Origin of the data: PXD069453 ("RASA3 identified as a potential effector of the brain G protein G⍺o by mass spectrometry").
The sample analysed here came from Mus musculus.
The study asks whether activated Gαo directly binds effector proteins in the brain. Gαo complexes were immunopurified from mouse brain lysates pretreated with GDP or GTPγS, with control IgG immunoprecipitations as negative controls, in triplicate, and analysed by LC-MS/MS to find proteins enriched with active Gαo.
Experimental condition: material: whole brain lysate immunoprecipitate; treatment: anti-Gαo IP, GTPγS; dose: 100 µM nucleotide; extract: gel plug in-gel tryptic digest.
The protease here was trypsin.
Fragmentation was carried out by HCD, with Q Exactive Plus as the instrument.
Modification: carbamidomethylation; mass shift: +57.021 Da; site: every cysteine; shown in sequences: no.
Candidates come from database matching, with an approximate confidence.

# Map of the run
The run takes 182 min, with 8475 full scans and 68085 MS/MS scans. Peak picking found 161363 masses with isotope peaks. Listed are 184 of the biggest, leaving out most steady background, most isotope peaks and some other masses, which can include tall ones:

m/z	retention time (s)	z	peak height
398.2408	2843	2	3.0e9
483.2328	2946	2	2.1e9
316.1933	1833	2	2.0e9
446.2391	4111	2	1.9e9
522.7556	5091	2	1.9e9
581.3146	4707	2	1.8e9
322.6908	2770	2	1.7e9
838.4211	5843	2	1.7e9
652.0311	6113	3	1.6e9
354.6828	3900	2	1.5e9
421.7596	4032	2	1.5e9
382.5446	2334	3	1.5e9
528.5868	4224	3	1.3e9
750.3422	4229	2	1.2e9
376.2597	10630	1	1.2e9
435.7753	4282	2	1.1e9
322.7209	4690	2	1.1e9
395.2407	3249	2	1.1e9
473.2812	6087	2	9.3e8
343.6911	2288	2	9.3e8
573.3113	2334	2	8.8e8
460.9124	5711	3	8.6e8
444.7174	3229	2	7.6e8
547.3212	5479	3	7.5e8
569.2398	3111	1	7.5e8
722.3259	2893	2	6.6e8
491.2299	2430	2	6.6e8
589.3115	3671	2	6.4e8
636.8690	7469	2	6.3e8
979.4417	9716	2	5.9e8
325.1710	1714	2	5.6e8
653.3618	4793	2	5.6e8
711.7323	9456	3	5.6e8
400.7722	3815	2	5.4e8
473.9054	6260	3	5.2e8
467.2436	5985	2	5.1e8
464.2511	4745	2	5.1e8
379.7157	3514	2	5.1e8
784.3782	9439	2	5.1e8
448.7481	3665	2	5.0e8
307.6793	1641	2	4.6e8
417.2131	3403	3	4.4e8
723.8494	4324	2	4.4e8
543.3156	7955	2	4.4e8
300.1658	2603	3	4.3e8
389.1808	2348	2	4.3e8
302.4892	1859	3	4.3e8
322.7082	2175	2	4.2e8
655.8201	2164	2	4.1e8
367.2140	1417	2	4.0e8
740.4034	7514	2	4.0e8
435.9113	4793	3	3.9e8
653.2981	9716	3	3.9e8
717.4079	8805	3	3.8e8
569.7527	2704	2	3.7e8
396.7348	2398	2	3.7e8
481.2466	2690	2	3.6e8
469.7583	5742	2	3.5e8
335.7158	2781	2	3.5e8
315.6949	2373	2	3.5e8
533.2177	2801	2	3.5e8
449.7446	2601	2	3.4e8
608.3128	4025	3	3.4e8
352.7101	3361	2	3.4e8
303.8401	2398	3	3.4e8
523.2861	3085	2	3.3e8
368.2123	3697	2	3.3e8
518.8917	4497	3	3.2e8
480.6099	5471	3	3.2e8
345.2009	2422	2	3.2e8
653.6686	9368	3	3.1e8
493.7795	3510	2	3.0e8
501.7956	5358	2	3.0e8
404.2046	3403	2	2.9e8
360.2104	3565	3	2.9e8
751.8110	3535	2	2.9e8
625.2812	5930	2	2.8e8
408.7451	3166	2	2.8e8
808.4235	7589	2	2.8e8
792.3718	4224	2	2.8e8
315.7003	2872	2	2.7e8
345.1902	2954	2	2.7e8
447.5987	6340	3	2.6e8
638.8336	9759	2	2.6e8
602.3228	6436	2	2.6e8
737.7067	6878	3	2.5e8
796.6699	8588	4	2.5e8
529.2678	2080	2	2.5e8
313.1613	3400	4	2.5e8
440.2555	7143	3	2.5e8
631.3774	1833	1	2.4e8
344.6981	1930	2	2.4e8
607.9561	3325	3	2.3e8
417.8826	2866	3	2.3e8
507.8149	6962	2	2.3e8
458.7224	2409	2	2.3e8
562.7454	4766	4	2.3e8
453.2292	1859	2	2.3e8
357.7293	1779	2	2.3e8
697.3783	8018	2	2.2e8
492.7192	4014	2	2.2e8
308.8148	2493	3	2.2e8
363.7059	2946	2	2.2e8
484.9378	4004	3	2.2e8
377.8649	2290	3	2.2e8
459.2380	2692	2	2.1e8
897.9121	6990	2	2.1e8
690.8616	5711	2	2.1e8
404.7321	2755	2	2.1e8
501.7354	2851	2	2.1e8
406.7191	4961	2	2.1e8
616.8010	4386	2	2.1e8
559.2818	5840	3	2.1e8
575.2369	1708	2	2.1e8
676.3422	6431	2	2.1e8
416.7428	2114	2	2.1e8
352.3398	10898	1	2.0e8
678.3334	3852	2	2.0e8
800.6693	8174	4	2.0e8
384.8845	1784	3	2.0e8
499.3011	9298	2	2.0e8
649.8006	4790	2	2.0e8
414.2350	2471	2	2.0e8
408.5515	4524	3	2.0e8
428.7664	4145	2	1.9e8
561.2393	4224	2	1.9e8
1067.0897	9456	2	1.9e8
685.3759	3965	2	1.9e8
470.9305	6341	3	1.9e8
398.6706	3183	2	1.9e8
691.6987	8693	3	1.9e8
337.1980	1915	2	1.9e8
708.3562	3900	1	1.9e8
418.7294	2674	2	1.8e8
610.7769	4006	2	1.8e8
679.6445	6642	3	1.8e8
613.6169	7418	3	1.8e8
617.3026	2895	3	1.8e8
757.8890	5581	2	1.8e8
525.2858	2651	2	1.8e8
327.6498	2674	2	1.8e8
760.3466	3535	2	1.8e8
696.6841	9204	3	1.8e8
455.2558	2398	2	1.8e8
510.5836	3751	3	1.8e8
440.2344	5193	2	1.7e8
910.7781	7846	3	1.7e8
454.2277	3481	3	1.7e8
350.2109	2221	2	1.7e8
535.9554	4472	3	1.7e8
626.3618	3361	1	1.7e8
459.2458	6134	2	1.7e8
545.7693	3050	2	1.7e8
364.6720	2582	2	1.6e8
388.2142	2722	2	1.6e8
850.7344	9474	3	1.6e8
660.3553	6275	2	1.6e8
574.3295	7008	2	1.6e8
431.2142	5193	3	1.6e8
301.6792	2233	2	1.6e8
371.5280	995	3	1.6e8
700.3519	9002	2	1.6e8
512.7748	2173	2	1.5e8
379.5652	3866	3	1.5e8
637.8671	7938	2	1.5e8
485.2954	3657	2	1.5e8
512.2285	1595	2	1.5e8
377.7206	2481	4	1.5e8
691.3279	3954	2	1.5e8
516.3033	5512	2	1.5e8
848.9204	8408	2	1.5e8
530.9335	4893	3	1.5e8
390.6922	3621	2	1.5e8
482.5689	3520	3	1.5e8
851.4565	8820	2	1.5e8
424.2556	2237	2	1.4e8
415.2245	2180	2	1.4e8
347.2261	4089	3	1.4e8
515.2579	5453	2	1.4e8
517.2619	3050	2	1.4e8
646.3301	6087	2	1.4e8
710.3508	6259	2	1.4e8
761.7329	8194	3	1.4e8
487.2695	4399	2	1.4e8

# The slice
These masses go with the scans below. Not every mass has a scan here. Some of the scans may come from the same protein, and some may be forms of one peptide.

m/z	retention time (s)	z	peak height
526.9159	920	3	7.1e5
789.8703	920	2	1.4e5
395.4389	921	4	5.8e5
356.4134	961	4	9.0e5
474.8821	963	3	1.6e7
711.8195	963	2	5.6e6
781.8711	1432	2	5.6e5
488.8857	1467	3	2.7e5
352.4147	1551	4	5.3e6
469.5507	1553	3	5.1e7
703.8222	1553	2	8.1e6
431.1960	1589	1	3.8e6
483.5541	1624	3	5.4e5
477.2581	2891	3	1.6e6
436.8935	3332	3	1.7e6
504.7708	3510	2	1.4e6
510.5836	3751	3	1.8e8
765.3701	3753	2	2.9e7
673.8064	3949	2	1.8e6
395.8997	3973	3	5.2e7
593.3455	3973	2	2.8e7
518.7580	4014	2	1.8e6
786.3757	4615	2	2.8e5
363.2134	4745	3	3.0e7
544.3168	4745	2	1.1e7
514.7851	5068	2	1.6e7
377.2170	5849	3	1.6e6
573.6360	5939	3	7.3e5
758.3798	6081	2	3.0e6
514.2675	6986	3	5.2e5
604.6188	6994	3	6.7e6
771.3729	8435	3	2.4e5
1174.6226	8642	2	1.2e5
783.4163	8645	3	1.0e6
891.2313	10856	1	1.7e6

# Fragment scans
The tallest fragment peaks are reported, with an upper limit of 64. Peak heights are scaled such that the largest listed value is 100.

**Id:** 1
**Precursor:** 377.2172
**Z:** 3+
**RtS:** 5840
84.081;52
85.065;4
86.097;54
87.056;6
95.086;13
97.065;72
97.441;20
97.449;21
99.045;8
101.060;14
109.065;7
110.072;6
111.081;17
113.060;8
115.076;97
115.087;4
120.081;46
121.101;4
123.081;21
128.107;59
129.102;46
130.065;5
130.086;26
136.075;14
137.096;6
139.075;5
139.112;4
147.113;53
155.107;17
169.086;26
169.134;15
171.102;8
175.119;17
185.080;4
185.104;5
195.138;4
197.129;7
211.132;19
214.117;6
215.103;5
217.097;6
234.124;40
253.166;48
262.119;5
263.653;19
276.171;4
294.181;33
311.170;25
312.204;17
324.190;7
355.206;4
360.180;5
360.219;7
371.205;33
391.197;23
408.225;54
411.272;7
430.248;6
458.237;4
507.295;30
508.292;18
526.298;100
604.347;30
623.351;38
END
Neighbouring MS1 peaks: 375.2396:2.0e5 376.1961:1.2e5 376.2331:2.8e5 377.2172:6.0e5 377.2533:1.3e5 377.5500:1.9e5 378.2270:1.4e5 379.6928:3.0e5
Ion assignments: 147.113 is y1 +K; 294.181 is y2 +F; 408.225 is y3 +N; 507.295 is y4 +V; 604.347 is y5 +P; 312.204 is b2 +[Acetyl]-LR; 411.272 is b3 +V; 526.298 is b4 +D; 263.653 is b4(2+); 623.351 is b5 +P; 129.102 is y1-18; 130.086 is y1-17; 276.171 is y2-18; 391.197 is y3-17; 508.292 is b4-18; 128.107 is a1; 169.134 is internal-PV-28; 197.129 is internal-PV; 214.117 is internal-VN; 215.103 is internal-VD; 234.124 is internal-NF-28; 262.119 is internal-NF; 311.170 is internal-PVN; 371.205 is internal-RVD; 458.237 is internal-PVNF; 84.081 is imm K-17; 86.097 is imm L/I; 87.056 is imm N; 120.081 is imm F
Match: [Acetyl]-LRVDPVNFK, 80%
From: Hemoglobin subunit alpha (Hba, P01942) (or a close relative), if the peptide is right

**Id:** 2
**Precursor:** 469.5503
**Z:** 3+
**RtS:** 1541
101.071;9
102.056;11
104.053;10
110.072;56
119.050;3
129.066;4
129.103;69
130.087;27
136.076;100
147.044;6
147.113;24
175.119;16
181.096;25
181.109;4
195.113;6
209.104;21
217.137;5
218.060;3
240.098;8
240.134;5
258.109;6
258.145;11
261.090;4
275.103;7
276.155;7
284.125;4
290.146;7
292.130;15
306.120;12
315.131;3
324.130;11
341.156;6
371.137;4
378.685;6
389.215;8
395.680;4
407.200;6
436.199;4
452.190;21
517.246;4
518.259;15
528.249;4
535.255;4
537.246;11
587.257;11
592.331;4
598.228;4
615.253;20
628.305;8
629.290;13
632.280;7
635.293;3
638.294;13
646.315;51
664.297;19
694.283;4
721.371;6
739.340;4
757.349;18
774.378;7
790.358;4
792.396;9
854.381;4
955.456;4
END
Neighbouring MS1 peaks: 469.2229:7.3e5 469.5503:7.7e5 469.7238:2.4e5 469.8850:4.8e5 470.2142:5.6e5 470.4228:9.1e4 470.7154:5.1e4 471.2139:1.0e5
Ion assignments: 147.113 is y1 +K; 276.155 is y2 +E; 407.200 is y3 +M; 535.255 is y4 +Q; 664.297 is y5 +E; 792.396 is y6 +K; 955.456 is y7 +Y; 635.293 is y10(2+) +ADQ; 209.104 is b2 +HA; 324.130 is b3 +D; 452.190 is b4 +Q; 615.253 is b5 +Y; 129.103 is y1-18; 130.087 is y1-17; 258.145 is y2-18; 517.246 is y4-18; 774.378 is y6-18; 306.120 is b3-18; 598.228 is b5-17; 854.381 is b7-18; 181.109 is a2; 587.257 is a5; 240.098 is internal-EQ-18; 258.109 is internal-EQ; 261.090 is internal-ME; 292.130 is internal-QY; 315.131 is internal-ADQ; 101.071 is imm Q; 102.056 is imm E; 104.053 is imm M; 110.072 is imm H; 136.076 is imm Y
Match: HADQYKEQMEK, 99%
From: Myosin-10 (Myh10, Q61879)

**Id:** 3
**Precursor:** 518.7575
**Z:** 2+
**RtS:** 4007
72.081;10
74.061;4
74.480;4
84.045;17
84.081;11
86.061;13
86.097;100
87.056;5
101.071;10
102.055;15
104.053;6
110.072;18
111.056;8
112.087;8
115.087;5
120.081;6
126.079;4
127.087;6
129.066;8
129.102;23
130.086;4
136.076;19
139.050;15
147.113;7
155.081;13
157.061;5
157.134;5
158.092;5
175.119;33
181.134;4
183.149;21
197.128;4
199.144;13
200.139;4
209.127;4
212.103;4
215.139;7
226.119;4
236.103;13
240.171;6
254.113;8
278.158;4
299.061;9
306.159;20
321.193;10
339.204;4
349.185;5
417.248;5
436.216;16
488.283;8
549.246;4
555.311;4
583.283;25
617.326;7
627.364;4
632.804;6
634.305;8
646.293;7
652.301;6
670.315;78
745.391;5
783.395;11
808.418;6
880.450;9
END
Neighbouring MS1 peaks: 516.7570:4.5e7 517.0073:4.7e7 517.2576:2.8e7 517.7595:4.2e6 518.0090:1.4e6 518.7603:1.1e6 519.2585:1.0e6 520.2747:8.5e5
Ion assignments: 175.119 is y1 +R; 349.185 is y3 +SS; 436.216 is y4 +S; 583.283 is y5 +F; 670.315 is y6 +S; 783.395 is y7 +I; 880.450 is y8 +P; 157.061 is b2 +[Acetyl]-GG; 254.113 is b3 +P; 158.092 is y1-17; 652.301 is y6-18; 139.050 is b2-18; 236.103 is b3-18; 129.066 is a2; 226.119 is a3; 127.087 is internal-GP-28; 155.081 is internal-GP; 86.097 is imm L/I; 112.087 is imm R-17; 120.081 is imm F
Match: [Acetyl]-GGPISFSSSR, 80%
From: Myosin-10 (Myh10, Q61879), if the peptide is right

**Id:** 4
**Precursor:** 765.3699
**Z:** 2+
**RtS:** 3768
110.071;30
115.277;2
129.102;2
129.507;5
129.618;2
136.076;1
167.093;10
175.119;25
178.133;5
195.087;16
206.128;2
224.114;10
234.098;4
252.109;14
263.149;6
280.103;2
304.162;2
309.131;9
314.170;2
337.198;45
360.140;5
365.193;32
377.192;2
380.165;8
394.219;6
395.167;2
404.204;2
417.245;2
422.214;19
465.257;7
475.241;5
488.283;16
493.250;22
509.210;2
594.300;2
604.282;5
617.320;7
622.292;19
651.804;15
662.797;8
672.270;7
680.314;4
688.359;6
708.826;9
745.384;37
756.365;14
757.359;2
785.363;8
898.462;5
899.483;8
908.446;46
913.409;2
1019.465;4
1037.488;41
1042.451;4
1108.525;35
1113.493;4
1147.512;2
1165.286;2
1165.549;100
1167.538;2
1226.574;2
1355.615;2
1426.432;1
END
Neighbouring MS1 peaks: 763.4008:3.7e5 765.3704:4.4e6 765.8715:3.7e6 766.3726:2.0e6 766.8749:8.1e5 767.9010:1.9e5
Ion assignments: 175.119 is y1 +R; 304.162 is y2 +E; 417.245 is y3 +L; 488.283 is y4 +A; 617.320 is y5 +E; 688.359 is y6 +A; 745.384 is y7 +G; 908.446 is y8 +Y; 1037.488 is y9 +E; 1108.525 is y10 +A; 1165.549 is y11 +G; 651.804 is y12(2+) +H; 680.314 is y13(2+) +G; 708.826 is y14(2+) +G; 365.193 is b4; 422.214 is b5 +G; 493.250 is b6 +A; 622.292 is b7 +E; 785.363 is b8 +Y; 913.409 is b10 +GA; 1042.451 is b11 +E; 1113.493 is b12 +A; 1226.574 is b13 +L; 1355.615 is b14 +E; 1019.465 is y9-18; 404.204 is b5-18; 475.241 is b6-18; 604.282 is b7-18; 337.198 is a4; 394.219 is a5; 465.257 is a6; 594.300 is a7; 757.359 is a8; 756.365 is precursor-18(2+); 167.093 is internal-GH-28; 195.087 is internal-GH; 252.109 is internal-GGH; 309.131 is internal-GGHG; 314.170 is internal-EAL; 395.167 is internal-HGAE; 110.071 is imm H; 136.076 is imm Y
Match: IGGHGAEYGAEALER, 99%
From: Hemoglobin subunit alpha (Hba, P01942) (or a close relative)

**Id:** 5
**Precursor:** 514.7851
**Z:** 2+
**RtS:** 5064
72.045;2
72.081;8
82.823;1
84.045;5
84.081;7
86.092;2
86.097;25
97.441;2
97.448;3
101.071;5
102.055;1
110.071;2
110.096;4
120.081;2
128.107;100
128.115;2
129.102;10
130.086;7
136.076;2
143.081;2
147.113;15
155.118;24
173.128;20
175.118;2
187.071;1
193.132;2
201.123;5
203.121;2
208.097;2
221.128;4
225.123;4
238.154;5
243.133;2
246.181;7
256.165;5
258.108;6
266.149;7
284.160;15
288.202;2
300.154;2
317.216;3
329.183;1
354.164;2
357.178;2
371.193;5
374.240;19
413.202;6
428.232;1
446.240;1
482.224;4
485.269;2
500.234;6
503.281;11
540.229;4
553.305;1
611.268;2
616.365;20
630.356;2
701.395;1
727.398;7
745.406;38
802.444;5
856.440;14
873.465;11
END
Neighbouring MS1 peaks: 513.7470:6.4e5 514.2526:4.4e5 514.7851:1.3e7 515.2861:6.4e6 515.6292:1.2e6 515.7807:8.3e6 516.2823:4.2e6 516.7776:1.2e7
Ion assignments: 147.113 is y1 +K; 246.181 is y2 +V; 317.216 is y3 +A; 374.240 is y4 +G; 503.281 is y5 +E; 616.365 is y6 +L; 745.406 is y7 +E; 873.465 is y8 +Q; 284.160 is b2 +[Acetyl]-LQ; 413.202 is b3 +E; 129.102 is y1-18; 130.086 is y1-17; 485.269 is y5-18; 727.398 is y7-18; 856.440 is y8-17; 428.232 is y8-18(2+); 266.149 is b2-18; 128.107 is a1; 256.165 is a2; 187.071 is internal-EG; 225.123 is internal-EL-18; 243.133 is internal-EL; 258.108 is internal-QE; 300.154 is internal-LEG; 357.178 is internal-EGAV; 371.193 is internal-QEL; 500.234 is internal-QELE; 72.081 is imm V; 84.045 is imm E-18; 84.081 is imm K-17; 86.097 is imm L/I; 101.071 is imm Q; 102.055 is imm E
Match: [Acetyl]-LQELEGAVK, 85%
From: Myosin-10 (Myh10, Q61879)

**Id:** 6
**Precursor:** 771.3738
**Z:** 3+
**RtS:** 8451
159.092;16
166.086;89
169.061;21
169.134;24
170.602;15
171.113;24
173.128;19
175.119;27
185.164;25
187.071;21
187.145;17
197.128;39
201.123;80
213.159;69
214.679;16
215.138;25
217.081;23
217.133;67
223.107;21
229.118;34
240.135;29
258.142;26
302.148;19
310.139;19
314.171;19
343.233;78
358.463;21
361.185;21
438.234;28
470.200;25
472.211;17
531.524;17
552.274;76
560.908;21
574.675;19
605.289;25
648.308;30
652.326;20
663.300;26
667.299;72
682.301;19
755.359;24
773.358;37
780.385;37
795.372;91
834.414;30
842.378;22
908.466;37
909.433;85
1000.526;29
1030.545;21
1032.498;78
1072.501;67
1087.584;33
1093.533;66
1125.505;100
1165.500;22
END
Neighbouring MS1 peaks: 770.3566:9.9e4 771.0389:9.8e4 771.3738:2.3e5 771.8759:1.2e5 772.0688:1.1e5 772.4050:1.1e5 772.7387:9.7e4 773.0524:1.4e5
Ion assignments: 438.234 is y3 +YQK; 552.274 is y4 +N; 667.299 is y5 +D; 780.385 is y6 +L; 909.433 is y7 +E; 1125.505 is y9 +SE; 258.142 is b2 +EK; 773.358 is b7; 1072.501 is b10 +LAD; 240.135 is b2-18; 755.359 is b7-18
Match: EKEISADLADLSEELDNYQK isolated at M+2, 90%
From: Neuropilin and tolloid-like protein 2 (Neto2, Q8BNJ6)

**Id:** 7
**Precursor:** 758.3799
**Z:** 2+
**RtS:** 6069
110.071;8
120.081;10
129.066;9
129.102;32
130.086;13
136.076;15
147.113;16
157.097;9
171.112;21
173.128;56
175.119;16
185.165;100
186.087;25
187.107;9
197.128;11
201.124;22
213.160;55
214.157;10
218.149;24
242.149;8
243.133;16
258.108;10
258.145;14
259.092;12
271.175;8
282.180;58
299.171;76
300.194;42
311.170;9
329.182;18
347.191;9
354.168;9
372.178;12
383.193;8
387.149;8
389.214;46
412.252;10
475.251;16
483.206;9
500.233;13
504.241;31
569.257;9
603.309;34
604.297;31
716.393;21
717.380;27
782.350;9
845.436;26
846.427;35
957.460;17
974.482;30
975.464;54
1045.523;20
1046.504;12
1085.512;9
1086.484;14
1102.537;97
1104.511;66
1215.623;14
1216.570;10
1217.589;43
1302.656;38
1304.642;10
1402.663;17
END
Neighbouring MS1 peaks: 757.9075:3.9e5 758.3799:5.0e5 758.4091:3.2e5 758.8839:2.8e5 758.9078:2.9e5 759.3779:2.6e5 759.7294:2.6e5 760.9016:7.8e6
Ion assignments: 147.113 is y1 +K; 218.149 is y2 +A; 347.191 is y3 +E; 475.251 is y4 +Q; 604.297 is y5 +E; 717.380 is y6 +L; 846.427 is y7 +Q[Deamidated]; 975.464 is y8 +E; 1104.511 is y9 +E; 1217.589 is y10 +L; 1402.663 is y12 +GQ; 171.112 is b2 +IG; 299.171 is b3 +Q; 412.252 is b4 +L; 129.102 is y1-18; 130.086 is y1-17; 201.124 is y2-17; 329.182 is y3-18; 957.460 is y8-18; 1086.484 is y9-18; 782.350 is b7-17; 271.175 is a3; 354.168 is internal-LEE-18; 372.178 is internal-LEE; 387.149 is internal-EQE; 500.233 is internal-QLEE
Match: IGQLEEQ[Deamidated]LEQEAK, 95%
From: Myosin-10 (Myh10, Q61879)

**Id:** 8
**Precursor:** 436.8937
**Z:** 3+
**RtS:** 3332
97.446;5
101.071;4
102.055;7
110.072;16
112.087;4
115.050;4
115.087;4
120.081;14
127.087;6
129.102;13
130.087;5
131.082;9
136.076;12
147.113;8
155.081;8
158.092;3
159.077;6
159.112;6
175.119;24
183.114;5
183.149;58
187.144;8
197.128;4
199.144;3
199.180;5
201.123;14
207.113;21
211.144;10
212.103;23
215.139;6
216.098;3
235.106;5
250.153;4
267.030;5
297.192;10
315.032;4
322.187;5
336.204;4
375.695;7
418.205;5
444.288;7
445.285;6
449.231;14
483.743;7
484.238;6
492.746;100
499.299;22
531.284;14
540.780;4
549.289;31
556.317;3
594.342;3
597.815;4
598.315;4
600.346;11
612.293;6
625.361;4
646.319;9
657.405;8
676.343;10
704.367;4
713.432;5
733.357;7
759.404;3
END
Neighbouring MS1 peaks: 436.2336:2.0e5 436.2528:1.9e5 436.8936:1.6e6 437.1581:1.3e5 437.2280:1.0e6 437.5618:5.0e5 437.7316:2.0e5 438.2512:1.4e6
Ion assignments: 175.119 is y1 +R; 375.695 is y7(2+); 449.231 is y8(2+) +F; 492.746 is y9(2+) +S; 549.289 is y10(2+) +I; 597.815 is y11(2+) +P; 115.050 is b2 +GG; 212.103 is b3 +P; 646.319 is b7; 733.357 is b8 +S; 158.092 is y1-17; 483.743 is y9-18(2+); 484.238 is y9-17(2+); 540.780 is y10-17(2+); 112.087 is imm R-17; 120.081 is imm F; 598.315 is y11(2+) iso1
Match: GGPISFSSSR[Methyl]SGR, 65%
From: Myosin-10 (Myh10, Q61879), if the peptide is right

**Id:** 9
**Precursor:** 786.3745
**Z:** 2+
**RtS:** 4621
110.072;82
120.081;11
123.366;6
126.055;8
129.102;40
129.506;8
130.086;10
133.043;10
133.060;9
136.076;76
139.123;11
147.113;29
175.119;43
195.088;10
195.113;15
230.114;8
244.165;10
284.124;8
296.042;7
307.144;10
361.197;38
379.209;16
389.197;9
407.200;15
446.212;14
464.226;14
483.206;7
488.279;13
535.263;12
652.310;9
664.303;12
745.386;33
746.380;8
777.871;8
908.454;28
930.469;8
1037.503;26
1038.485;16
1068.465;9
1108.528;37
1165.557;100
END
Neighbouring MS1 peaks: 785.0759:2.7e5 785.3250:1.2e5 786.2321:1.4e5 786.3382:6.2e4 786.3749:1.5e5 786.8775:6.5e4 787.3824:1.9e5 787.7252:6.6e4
Compared with scan 4, the neutral mass is about 42.01 Da heavier. The peaks in common include scan 4's y1, y4, y7, y8, y9, y10 and y11. Shifted by that mass: scan 4's b4 to 407.200, b5 to 464.226, b6 to 535.263, b7 to 664.303.
Ion assignments: 175.119 is y1 +R; 488.279 is y4 +ALE; 745.386 is y7 +GAE; 908.454 is y8 +Y; 1037.503 is y9 +E; 1108.528 is y10 +A; 1165.557 is y11 +G; 407.200 is b4; 464.226 is b5 +G; 535.263 is b6 +A; 664.303 is b7 +E; 195.113 is b2-18; 389.197 is b4-18; 446.212 is b5-18; 379.209 is a4; 777.871 is precursor-17(2+); 195.088 is internal-GH; 110.072 is imm H; 136.076 is imm Y
Match: [Acetyl]-IGGHGAEYGAEALER, 85%
From: Hemoglobin subunit alpha (Hba, P01942) (or a close relative)

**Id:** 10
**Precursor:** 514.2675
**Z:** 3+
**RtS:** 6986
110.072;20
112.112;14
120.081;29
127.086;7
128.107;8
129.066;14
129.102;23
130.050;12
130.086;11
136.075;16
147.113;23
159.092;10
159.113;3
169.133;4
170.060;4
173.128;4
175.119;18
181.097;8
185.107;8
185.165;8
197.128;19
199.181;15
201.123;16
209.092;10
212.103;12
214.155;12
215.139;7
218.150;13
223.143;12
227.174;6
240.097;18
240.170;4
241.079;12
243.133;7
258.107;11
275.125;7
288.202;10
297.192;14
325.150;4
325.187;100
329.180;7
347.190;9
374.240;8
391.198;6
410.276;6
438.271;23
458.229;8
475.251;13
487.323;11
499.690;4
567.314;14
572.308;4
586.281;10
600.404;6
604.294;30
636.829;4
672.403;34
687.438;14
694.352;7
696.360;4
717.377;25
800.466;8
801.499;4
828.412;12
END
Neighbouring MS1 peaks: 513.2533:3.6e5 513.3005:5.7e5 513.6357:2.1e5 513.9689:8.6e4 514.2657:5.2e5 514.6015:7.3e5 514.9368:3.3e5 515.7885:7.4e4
Relative to scan 7, this peptide measures about 25.04 Da heavier. Recurring here: that scan's y1, y2, y3, y4, y5 and y6.
Ion assignments: 147.113 is y1 +K; 218.150 is y2 +A; 347.190 is y3 +E; 475.251 is y4 +Q; 604.294 is y5 +E; 717.377 is y6 +L; 197.128 is b2 +[Delta:H(2)C(2)]-IG; 325.187 is b3 +Q; 438.271 is b4 +L; 567.314 is b5 +E; 696.360 is b6 +E; 129.102 is y1-18; 130.086 is y1-17; 201.123 is y2-17; 329.180 is y3-18; 458.229 is y4-17; 586.281 is y5-18; 828.412 is y7-17; 112.112 is a1; 169.133 is a2; 297.192 is a3; 410.276 is a4; 215.139 is internal-LE-28; 240.097 is internal-EQ-18; 243.133 is internal-LE; 258.107 is internal-EQ
Match: [Delta:H(2)C(2)]-IGQLEEQLEQEAK, 90%
From: Myosin-10 (Myh10, Q61879)

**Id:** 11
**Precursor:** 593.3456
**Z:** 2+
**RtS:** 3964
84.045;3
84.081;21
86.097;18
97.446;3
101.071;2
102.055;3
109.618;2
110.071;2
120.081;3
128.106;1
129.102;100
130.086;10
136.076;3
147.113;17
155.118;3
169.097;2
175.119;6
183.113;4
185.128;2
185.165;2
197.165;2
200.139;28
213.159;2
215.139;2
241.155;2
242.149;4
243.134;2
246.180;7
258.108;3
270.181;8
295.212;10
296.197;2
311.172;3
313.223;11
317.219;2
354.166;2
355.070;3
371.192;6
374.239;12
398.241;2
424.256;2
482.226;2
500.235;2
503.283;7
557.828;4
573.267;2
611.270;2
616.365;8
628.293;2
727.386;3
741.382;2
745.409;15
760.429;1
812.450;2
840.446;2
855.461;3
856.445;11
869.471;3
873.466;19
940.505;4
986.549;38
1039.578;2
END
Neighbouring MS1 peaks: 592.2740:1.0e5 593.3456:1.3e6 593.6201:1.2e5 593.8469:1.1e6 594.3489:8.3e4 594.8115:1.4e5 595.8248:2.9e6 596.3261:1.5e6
Against scan 5, the neutral mass is about 157.12 Da heavier. The peaks in common include that scan's y1, y2, y3, y4, y5, y6, y7 and y8.
Ion assignments: 147.113 is y1 +K; 246.180 is y2 +V; 317.219 is y3 +A; 374.239 is y4 +G; 503.283 is y5 +E; 616.365 is y6 +L; 745.409 is y7 +E; 873.466 is y8 +Q; 986.549 is y9 +L; 557.828 is y10(2+) +K; 200.139 is b2 +AK; 313.223 is b3 +L; 812.450 is b7; 869.471 is b8 +G; 940.505 is b9 +A; 1039.578 is b10 +V; 129.102 is y1-18; 130.086 is y1-17; 855.461 is y8-18; 856.445 is y8-17; 183.113 is b2-17; 295.212 is b3-18; 296.197 is b3-17; 424.256 is b4-17; 215.139 is internal-EL-28; 242.149 is internal-LQ; 243.134 is internal-EL; 258.108 is internal-QE; 371.192 is internal-LQE; 500.235 is internal-QELE; 84.045 is imm E-18; 84.081 is imm K-17; 86.097 is imm L/I; 101.071 is imm Q; 102.055 is imm E
Match: AKLQELEGAVK, 99%
From: Myosin-10 (Myh10, Q61879)

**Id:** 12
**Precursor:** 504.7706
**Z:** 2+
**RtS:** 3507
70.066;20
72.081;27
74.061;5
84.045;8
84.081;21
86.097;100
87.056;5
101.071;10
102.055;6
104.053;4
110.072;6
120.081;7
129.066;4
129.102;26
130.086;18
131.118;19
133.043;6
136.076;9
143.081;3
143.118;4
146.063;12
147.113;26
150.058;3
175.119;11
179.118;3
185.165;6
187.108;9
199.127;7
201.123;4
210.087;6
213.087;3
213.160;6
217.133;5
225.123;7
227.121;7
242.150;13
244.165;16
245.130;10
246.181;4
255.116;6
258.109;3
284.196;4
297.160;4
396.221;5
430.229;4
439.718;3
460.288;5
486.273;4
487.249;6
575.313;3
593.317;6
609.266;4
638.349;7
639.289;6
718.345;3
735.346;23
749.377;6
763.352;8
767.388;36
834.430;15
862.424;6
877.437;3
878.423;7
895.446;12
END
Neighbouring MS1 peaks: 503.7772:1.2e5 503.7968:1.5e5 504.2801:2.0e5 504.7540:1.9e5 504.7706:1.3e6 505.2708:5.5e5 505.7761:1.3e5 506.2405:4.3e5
Relative to scan 11, the neutral mass is about 177.15 Da lighter. The peaks in common include that scan's y1 and y2. Moved by the same mass: scan 11's b9 to 763.352 (b7 here), b10 to 862.424 (b8 here).
Ion assignments: 147.113 is y1 +K; 246.181 is y2 +V; 638.349 is y6; 767.388 is y7 +E; 895.446 is y8 +Q; 242.150 is b2 +LQ; 763.352 is b7; 862.424 is b8 +V; 129.102 is y1-18; 130.086 is y1-17; 749.377 is y7-18; 877.437 is y8-18; 878.423 is y8-17; 439.718 is y8-17(2+); 225.123 is b2-17; 834.430 is a8; 129.066 is internal-GA; 258.109 is internal-QE; 72.081 is imm V; 84.045 is imm E-18; 84.081 is imm K-17; 86.097 is imm L/I; 101.071 is imm Q; 102.055 is imm E
Match: LQELEGAVK + a sodium ion in place of a proton (+21.982 Da) (site open), 90%
From: Myosin-10 (Myh10, Q61879)

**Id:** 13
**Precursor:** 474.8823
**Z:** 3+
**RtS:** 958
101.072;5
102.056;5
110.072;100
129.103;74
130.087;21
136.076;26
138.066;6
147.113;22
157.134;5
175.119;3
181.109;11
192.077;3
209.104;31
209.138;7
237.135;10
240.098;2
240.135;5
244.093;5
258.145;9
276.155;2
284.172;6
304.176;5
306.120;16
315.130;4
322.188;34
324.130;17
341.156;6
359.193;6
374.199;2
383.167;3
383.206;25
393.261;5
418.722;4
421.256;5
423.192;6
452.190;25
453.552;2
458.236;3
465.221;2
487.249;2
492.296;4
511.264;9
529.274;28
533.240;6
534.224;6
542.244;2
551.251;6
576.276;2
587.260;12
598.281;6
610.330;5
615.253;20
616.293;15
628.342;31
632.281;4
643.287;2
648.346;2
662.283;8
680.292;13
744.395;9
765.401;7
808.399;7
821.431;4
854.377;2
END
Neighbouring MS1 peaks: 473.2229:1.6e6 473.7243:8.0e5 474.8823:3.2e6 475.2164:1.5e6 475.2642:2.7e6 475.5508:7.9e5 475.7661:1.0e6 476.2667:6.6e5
Against scan 2, the neutral mass is about 16.00 Da heavier. The peaks in common include that scan's b2, b3, b4, b5, y1 and y2. Shifted by that mass, divided by the ion's charge: that scan's y3 to 423.192, y4 to 551.251, y5 to 680.292, y10(2+) to 643.287.
Ion assignments: 147.113 is y1 +K; 276.155 is y2 +E; 423.192 is y3 +M[Oxidation]; 551.251 is y4 +Q; 680.292 is y5 +E; 643.287 is y10(2+); 209.104 is b2 +HA; 324.130 is b3 +D; 452.190 is b4 +Q; 615.253 is b5 +Y; 129.103 is y1-18; 130.087 is y1-17; 258.145 is y2-18; 359.193 is y3-64; 487.249 is y4-64; 533.240 is y4-18; 534.224 is y4-17; 616.293 is y5-64; 662.283 is y5-18; 306.120 is b3-18; 854.377 is b7-18; 181.109 is a2; 587.260 is a5; 453.552 is precursor-64(3+); 244.093 is internal-DQ; 315.130 is internal-ADQ; 101.072 is imm Q; 102.056 is imm E; 110.072 is imm H; 136.076 is imm Y
Match: HADQYKEQM[Oxidation]EK, 99%
From: Myosin-10 (Myh10, Q61879)

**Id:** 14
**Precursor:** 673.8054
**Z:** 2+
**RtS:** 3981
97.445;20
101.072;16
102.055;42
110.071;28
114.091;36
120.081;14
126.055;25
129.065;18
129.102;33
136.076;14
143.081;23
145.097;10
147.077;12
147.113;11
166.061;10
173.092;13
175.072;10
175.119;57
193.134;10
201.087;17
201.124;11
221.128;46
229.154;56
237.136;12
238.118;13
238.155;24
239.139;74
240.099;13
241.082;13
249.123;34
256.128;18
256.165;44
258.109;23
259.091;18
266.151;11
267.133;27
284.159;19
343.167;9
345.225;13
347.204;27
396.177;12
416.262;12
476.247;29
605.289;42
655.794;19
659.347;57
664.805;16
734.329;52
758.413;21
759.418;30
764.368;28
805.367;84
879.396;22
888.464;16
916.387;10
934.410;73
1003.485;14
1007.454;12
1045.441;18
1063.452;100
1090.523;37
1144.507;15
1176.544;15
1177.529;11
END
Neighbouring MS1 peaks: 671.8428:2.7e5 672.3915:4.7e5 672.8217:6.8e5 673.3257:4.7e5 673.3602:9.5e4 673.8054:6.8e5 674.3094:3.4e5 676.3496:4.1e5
Ion assignments: 175.119 is y1 +R; 347.204 is y3 +AT; 476.247 is y4 +E; 605.289 is y5 +E; 734.329 is y6 +E; 805.367 is y7 +A; 934.410 is y8 +E; 1063.452 is y9 +E; 1176.544 is y10 +L; 284.159 is b2 +[Acetyl]-QL; 1045.441 is y9-18; 266.151 is b2-18; 267.133 is b2-17; 396.177 is b3-17; 143.081 is a1; 256.165 is a2; 664.805 is precursor-18(2+); 101.072 is imm Q; 102.055 is imm E
Match: [Acetyl]-QLEEAEEEATR, 40%
From: Myosin-10 (Myh10, Q61879), if the peptide is right

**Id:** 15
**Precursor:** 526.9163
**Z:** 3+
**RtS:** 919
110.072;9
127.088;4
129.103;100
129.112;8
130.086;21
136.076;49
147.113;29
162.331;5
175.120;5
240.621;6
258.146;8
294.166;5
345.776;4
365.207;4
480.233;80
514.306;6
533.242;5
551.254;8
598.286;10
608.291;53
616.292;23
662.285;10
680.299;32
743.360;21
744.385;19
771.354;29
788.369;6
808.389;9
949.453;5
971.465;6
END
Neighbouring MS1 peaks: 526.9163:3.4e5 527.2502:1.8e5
Against scan 13, the neutral mass is about 156.10 Da heavier. Shared peaks include scan 13's y1, y4 and y5. Shifted by that mass: scan 13's b2 to 365.207 (b3 here), b3 to 480.233 (b4 here), b4 to 608.291 (b5 here), b5 to 771.354 (b6 here).
Ion assignments: 147.113 is y1 +K; 551.254 is y4 +QM[Oxidation]E; 680.299 is y5 +E; 808.389 is y6 +K; 971.465 is y7 +Y; 294.166 is b2 +RH; 365.207 is b3 +A; 480.233 is b4 +D; 240.621 is b4(2+); 608.291 is b5 +Q; 771.354 is b6 +Y; 129.103 is y1-18; 130.086 is y1-17; 258.146 is y2-18; 533.242 is y4-18; 616.292 is y5-64; 662.285 is y5-18; 129.112 is a1; 743.360 is a6; 110.072 is imm H; 136.076 is imm Y
Match: RHADQYKEQM[Oxidation]EK, 99%
From: Myosin-10 (Myh10, Q61879)

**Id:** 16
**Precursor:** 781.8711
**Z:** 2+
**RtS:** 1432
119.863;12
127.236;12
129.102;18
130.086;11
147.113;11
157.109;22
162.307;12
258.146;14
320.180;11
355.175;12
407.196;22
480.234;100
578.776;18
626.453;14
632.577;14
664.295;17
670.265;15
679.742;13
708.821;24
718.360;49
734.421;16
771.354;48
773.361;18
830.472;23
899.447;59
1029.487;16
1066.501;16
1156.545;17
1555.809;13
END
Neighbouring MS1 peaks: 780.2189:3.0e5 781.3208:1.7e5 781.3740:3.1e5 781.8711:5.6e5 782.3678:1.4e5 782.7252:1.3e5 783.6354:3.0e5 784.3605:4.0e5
Compared with scan 15, the neutral mass is about 16.00 Da lighter. Shared peaks include scan 15's b4, b6 and y1. Shifted by that mass: scan 15's y5 to 664.295.
Ion assignments: 147.113 is y1 +K; 407.196 is y3 +ME; 664.295 is y5 +EQ; 480.234 is b4; 771.354 is b6 +QY; 899.447 is b7 +K; 1156.545 is b9 +EQ; 578.776 is b9(2+); 708.821 is b11(2+) +ME; 129.102 is y1-18; 130.086 is y1-17; 258.146 is y2-18; 773.361 is precursor-17(2+)
Match: RHADQYKEQMEK, 90%
From: Myosin-10 (Myh10, Q61879)

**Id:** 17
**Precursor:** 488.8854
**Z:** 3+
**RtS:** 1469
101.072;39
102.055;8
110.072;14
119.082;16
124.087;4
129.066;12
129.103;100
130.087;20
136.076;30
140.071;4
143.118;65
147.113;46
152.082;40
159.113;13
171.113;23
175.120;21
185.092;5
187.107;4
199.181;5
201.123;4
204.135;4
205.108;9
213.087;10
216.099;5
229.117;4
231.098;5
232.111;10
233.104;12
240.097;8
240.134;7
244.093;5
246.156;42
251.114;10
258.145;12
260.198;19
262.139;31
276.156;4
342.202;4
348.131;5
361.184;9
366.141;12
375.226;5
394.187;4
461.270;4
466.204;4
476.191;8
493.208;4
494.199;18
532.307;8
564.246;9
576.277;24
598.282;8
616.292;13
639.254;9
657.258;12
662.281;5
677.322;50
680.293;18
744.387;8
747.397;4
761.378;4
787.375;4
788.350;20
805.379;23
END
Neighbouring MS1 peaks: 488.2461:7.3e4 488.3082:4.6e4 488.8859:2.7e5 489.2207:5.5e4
Relative to scan 13, the neutral mass is about 42.01 Da heavier. Shared peaks include scan 13's y1, y2 and y5. Shifted by that mass: scan 13's b2 to 251.114, b3 to 366.141, b4 to 494.199, b5 to 657.258.
Ion assignments: 147.113 is y1 +K; 276.156 is y2 +E; 680.293 is y5 +EQM[Oxidation]; 251.114 is b2 +[Acetyl]-HA; 366.141 is b3 +D; 494.199 is b4 +Q; 657.258 is b5 +Y; 129.103 is y1-18; 130.087 is y1-17; 258.145 is y2-18; 616.292 is y5-64; 662.281 is y5-18; 744.387 is y6-64; 233.104 is b2-18; 348.131 is b3-18; 476.191 is b4-18; 639.254 is b5-18; 152.082 is a1; 466.204 is a4; 101.072 is imm Q; 102.055 is imm E; 110.072 is imm H; 136.076 is imm Y
Match: [Acetyl]-HADQYKEQM[Oxidation]EK, 90%
From: Myosin-10 (Myh10, Q61879)

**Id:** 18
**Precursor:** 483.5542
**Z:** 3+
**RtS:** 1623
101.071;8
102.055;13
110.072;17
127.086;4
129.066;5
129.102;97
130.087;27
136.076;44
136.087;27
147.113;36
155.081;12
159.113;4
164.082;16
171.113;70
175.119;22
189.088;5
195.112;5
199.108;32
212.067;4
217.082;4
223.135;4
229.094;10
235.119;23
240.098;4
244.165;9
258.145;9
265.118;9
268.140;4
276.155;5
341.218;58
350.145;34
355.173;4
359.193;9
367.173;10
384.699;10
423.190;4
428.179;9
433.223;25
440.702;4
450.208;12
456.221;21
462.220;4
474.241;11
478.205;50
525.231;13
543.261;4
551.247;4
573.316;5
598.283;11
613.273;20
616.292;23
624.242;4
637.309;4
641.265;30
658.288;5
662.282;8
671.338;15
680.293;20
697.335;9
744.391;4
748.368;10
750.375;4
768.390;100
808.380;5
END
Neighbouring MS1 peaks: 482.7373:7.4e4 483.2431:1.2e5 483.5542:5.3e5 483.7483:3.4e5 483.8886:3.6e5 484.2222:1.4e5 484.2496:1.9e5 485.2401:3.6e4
Relative to scan 13, this peptide measures about 26.02 Da heavier. The peaks in common include that scan's y1, y2, y3, y4 and y5. Shifted by that mass: scan 13's b2 to 235.119, b3 to 350.145, b4 to 478.205, b5 to 641.265.
Ion assignments: 147.113 is y1 +K; 276.155 is y2 +E; 423.190 is y3 +M[Oxidation]; 551.247 is y4 +Q; 680.293 is y5 +E; 808.380 is y6 +K; 367.173 is y8(3+) +QY; 164.082 is b1 +[Delta:H(2)C(2)]-H; 235.119 is b2 +A; 350.145 is b3 +D; 478.205 is b4 +Q; 641.265 is b5 +Y; 129.102 is y1-18; 130.087 is y1-17; 258.145 is y2-18; 359.193 is y3-64; 616.292 is y5-64; 662.282 is y5-18; 744.391 is y6-64; 624.242 is b5-17; 440.702 is b7-18(2+); 136.087 is a1; 450.208 is a4; 613.273 is a5; 462.220 is precursor-64(3+); 101.071 is imm Q; 102.055 is imm E; 110.072 is imm H; 136.076 is imm Y
Match: [Delta:H(2)C(2)]-HADQYKEQM[Oxidation]EK, 90%
From: Myosin-10 (Myh10, Q61879)

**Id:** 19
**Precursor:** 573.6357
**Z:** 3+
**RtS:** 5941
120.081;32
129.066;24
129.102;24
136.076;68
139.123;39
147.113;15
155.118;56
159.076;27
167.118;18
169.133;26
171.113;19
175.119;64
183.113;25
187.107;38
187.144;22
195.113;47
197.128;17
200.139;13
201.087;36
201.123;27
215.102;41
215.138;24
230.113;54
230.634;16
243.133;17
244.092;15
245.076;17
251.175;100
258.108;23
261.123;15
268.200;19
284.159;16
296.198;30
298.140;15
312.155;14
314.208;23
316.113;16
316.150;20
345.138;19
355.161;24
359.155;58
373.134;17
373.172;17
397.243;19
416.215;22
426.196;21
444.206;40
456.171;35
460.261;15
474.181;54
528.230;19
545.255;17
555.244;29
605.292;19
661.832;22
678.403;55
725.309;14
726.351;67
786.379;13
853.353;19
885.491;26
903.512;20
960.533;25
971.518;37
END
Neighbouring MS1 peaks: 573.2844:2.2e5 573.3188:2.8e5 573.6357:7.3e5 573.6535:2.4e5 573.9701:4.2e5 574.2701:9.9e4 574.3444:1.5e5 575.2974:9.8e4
Ion assignments: 175.119 is y1 +R; 460.261 is y3 +ER; 230.634 is y3(2+); 605.292 is y9(2+); 661.832 is y10(2+) +I; 726.351 is y11(2+) +E; 268.200 is b2 +[Delta:H(2)C(2)]-LK; 397.243 is b3 +E; 786.379 is y6-17; 251.175 is b2-17; 120.081 is imm F
Match: [Delta:H(2)C(2)]-LKEIFMQVEDERR, 35%
From: Myosin-10 (Myh10, Q61879), if the peptide is right

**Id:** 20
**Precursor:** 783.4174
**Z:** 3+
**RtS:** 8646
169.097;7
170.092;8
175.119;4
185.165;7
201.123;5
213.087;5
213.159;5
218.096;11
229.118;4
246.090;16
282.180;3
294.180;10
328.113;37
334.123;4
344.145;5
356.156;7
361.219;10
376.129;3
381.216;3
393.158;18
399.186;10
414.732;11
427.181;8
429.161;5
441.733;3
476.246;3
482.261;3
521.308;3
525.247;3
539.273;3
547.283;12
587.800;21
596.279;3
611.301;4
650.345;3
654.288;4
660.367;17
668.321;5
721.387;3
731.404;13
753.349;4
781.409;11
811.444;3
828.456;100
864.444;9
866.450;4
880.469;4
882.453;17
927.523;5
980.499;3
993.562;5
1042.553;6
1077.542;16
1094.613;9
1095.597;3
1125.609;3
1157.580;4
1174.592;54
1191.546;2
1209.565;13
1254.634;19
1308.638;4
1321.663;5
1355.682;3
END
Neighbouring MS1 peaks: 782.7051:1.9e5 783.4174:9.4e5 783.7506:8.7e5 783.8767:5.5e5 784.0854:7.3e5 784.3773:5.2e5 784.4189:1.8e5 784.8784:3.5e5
Ion assignments: 175.119 is y1 +R; 361.219 is y3 +SV; 476.246 is y4 +D; 547.283 is y5 +A; 660.367 is y6 +L; 731.404 is y7 +A; 828.456 is y8 +P; 414.732 is y8(2+); 927.523 is y9 +V; 1042.553 is y10 +D; 1157.580 is y11 +D; 1254.634 is y12 +P; 1355.682 is y13 +T; 213.159 is b2 +VL; 880.469 is b9; 993.562 is b10 +L; 1094.613 is b11 +T; 185.165 is a2; 282.180 is internal-PAL; 294.180 is internal-PPV; 328.113 is internal-PDD; 381.216 is internal-PPVS; 427.181 is internal-PDDV; 429.161 is internal-TPDD; 482.261 is internal-PPVST; 611.301 is internal-PPVSTE
Match: VLPPVSTEGLTPDDVPALADSVR, 99%
From: 1-acyl-sn-glycerol-3-phosphate acyltransferase alpha (Agpat1, O35083)

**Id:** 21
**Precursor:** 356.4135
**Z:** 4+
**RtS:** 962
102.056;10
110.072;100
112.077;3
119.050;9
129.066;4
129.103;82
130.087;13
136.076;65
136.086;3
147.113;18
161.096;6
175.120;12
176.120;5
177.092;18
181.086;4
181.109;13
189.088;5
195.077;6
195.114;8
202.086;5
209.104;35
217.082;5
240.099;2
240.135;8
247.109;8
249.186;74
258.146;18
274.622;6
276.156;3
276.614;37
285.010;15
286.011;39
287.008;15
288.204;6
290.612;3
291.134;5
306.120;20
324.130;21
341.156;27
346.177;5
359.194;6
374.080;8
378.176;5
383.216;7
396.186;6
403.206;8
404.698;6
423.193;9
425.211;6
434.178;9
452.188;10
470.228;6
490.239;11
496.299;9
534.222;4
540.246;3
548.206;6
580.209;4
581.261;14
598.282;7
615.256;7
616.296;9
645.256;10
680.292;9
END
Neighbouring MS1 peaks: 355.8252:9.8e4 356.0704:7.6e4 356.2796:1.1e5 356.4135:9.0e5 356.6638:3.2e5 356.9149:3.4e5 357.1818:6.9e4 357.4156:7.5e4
Same neutral mass as scan 13, at another charge and at about the same time. Shared peaks include that scan's b2, b3, b4, b5, y1, y2, y3 and y5.
Ion assignments: 147.113 is y1 +K; 276.156 is y2 +E; 423.193 is y3 +M[Oxidation]; 680.292 is y5 +EQ; 404.698 is y6(2+) +K; 209.104 is b2 +HA; 324.130 is b3 +D; 452.188 is b4 +Q; 615.256 is b5 +Y; 129.103 is y1-18; 130.087 is y1-17; 258.146 is y2-18; 359.194 is y3-64; 534.222 is y4-17; 616.296 is y5-64; 396.186 is y6-17(2+); 306.120 is b3-18; 434.178 is b4-18; 181.109 is a2; 102.056 is imm E; 110.072 is imm H; 136.076 is imm Y
Match: HADQYKEQM[Oxidation]EK, 99%
From: Myosin-10 (Myh10, Q61879)

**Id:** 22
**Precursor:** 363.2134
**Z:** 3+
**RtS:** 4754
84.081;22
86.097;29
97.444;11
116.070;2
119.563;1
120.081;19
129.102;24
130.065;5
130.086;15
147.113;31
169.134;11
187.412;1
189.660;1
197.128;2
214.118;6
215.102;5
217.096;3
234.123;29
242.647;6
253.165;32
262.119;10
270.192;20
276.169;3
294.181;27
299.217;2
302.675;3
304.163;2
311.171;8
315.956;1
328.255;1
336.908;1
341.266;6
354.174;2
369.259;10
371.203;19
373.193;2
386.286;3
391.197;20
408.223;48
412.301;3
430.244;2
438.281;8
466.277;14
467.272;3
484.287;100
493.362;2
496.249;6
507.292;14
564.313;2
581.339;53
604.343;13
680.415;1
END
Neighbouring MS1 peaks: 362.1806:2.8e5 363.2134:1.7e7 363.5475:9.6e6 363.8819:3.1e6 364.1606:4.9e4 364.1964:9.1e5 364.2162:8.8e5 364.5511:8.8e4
Ion assignments: 147.113 is y1 +K; 294.181 is y2 +F; 408.223 is y3 +N; 507.292 is y4 +V; 604.343 is y5 +P; 302.675 is y5(2+); 270.192 is b2 +LR; 369.259 is b3 +V; 484.287 is b4 +D; 242.647 is b4(2+); 581.339 is b5 +P; 129.102 is y1-18; 130.086 is y1-17; 276.169 is y2-18; 391.197 is y3-17; 253.165 is b2-17; 466.277 is b4-18; 564.313 is b5-17; 341.266 is a3; 169.134 is internal-PV-28; 197.128 is internal-PV; 214.118 is internal-VN; 215.102 is internal-VD; 234.123 is internal-NF-28; 262.119 is internal-NF; 311.171 is internal-PVN; 371.203 is internal-RVD; 84.081 is imm K-17; 86.097 is imm L/I; 120.081 is imm F
Match: LRVDPVNFK, 99%
From: Hemoglobin subunit alpha (Hba, P01942) (or a close relative)

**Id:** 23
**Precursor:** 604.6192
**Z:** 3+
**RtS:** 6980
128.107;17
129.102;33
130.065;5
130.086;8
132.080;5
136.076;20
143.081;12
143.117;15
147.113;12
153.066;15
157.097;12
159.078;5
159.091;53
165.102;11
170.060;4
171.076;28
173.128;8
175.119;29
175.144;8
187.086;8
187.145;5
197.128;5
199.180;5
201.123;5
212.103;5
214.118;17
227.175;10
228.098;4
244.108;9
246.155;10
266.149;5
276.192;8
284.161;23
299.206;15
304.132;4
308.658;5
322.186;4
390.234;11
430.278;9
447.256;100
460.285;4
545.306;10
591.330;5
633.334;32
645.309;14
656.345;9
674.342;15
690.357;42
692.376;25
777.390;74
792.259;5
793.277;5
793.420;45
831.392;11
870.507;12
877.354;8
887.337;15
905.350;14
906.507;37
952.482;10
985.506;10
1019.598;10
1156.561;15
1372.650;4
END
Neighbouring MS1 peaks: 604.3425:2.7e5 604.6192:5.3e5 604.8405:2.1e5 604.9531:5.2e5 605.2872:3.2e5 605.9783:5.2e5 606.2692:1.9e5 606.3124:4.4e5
Ion assignments: no assignments
Match: unknown

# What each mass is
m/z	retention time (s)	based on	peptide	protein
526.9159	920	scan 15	RHADQYKEQM[Oxidation]EK	Myh10
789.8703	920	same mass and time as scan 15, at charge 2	RHADQYKEQM[Oxidation]EK	Myh10
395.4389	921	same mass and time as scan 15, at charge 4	RHADQYKEQM[Oxidation]EK	Myh10
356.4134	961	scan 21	HADQYKEQM[Oxidation]EK	Myh10
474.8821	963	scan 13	HADQYKEQM[Oxidation]EK	Myh10
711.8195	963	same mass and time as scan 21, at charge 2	HADQYKEQM[Oxidation]EK	Myh10
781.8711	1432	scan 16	RHADQYKEQMEK	Myh10
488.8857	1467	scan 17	[Acetyl]-HADQYKEQM[Oxidation]EK	Myh10
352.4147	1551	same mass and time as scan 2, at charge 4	HADQYKEQMEK	Myh10
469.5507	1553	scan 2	HADQYKEQMEK	Myh10
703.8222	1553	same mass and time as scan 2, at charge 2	HADQYKEQMEK	Myh10
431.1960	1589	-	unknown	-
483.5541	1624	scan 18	[Delta:H(2)C(2)]-HADQYKEQM[Oxidation]EK	Myh10
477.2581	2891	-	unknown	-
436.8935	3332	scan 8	GGPISFSSSR[Methyl]SGR (uncertain)	Myh10, if the peptide is right
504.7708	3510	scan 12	LQELEGAVK with a sodium ion in place of a proton (+21.982 Da) (unlocalised)	Myh10
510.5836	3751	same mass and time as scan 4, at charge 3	IGGHGAEYGAEALER	Hba (or a close relative)
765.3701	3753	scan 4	IGGHGAEYGAEALER	Hba (or a close relative)
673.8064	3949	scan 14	[Acetyl]-QLEEAEEEATR (only a guess)	Myh10, if the peptide is right
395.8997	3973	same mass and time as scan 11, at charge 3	AKLQELEGAVK	Myh10
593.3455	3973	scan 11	AKLQELEGAVK	Myh10
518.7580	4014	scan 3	[Acetyl]-GGPISFSSSR (uncertain)	Myh10, if the peptide is right
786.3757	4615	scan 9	[Acetyl]-IGGHGAEYGAEALER	Hba (or a close relative)
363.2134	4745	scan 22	LRVDPVNFK	Hba (or a close relative)
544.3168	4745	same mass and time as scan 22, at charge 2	LRVDPVNFK	Hba (or a close relative)
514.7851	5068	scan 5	[Acetyl]-LQELEGAVK	Myh10
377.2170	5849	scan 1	[Acetyl]-LRVDPVNFK (uncertain)	Hba (or a close relative), if the peptide is right
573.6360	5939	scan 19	[Delta:H(2)C(2)]-LKEIFMQVEDERR (only a guess)	Myh10, if the peptide is right
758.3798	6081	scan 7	IGQLEEQ[Deamidated]LEQEAK	Myh10
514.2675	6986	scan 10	[Delta:H(2)C(2)]-IGQLEEQLEQEAK	Myh10
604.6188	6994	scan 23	unknown	-
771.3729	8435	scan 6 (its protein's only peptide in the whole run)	EKEISADLADLSEELDNYQK isolated at M+2	Neto2 (rests on one peptide)
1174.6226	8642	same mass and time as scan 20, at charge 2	VLPPVSTEGLTPDDVPALADSVR	Agpat1
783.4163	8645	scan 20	VLPPVSTEGLTPDDVPALADSVR	Agpat1
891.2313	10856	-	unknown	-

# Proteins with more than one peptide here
- Scans 2, 5, 7, 10, 11, 12, 13, 15, 16, 17, 18 and 21: 5 peptides of Myosin-10 (Myh10, Q61879). These scans cover residues 1799-1809, 1823-1835 and 1863-1874 of its 1976 residues. Scans 3, 8, 14 and 19 may belong here too.
- Scans 4, 9 and 22: 2 peptides of Hemoglobin subunit alpha (Hba, P01942). These scans cover residues 18-32 and 92-100 of its 142 residues. 1 of the peptides could also come from a close relative. Scan 1 may belong here too.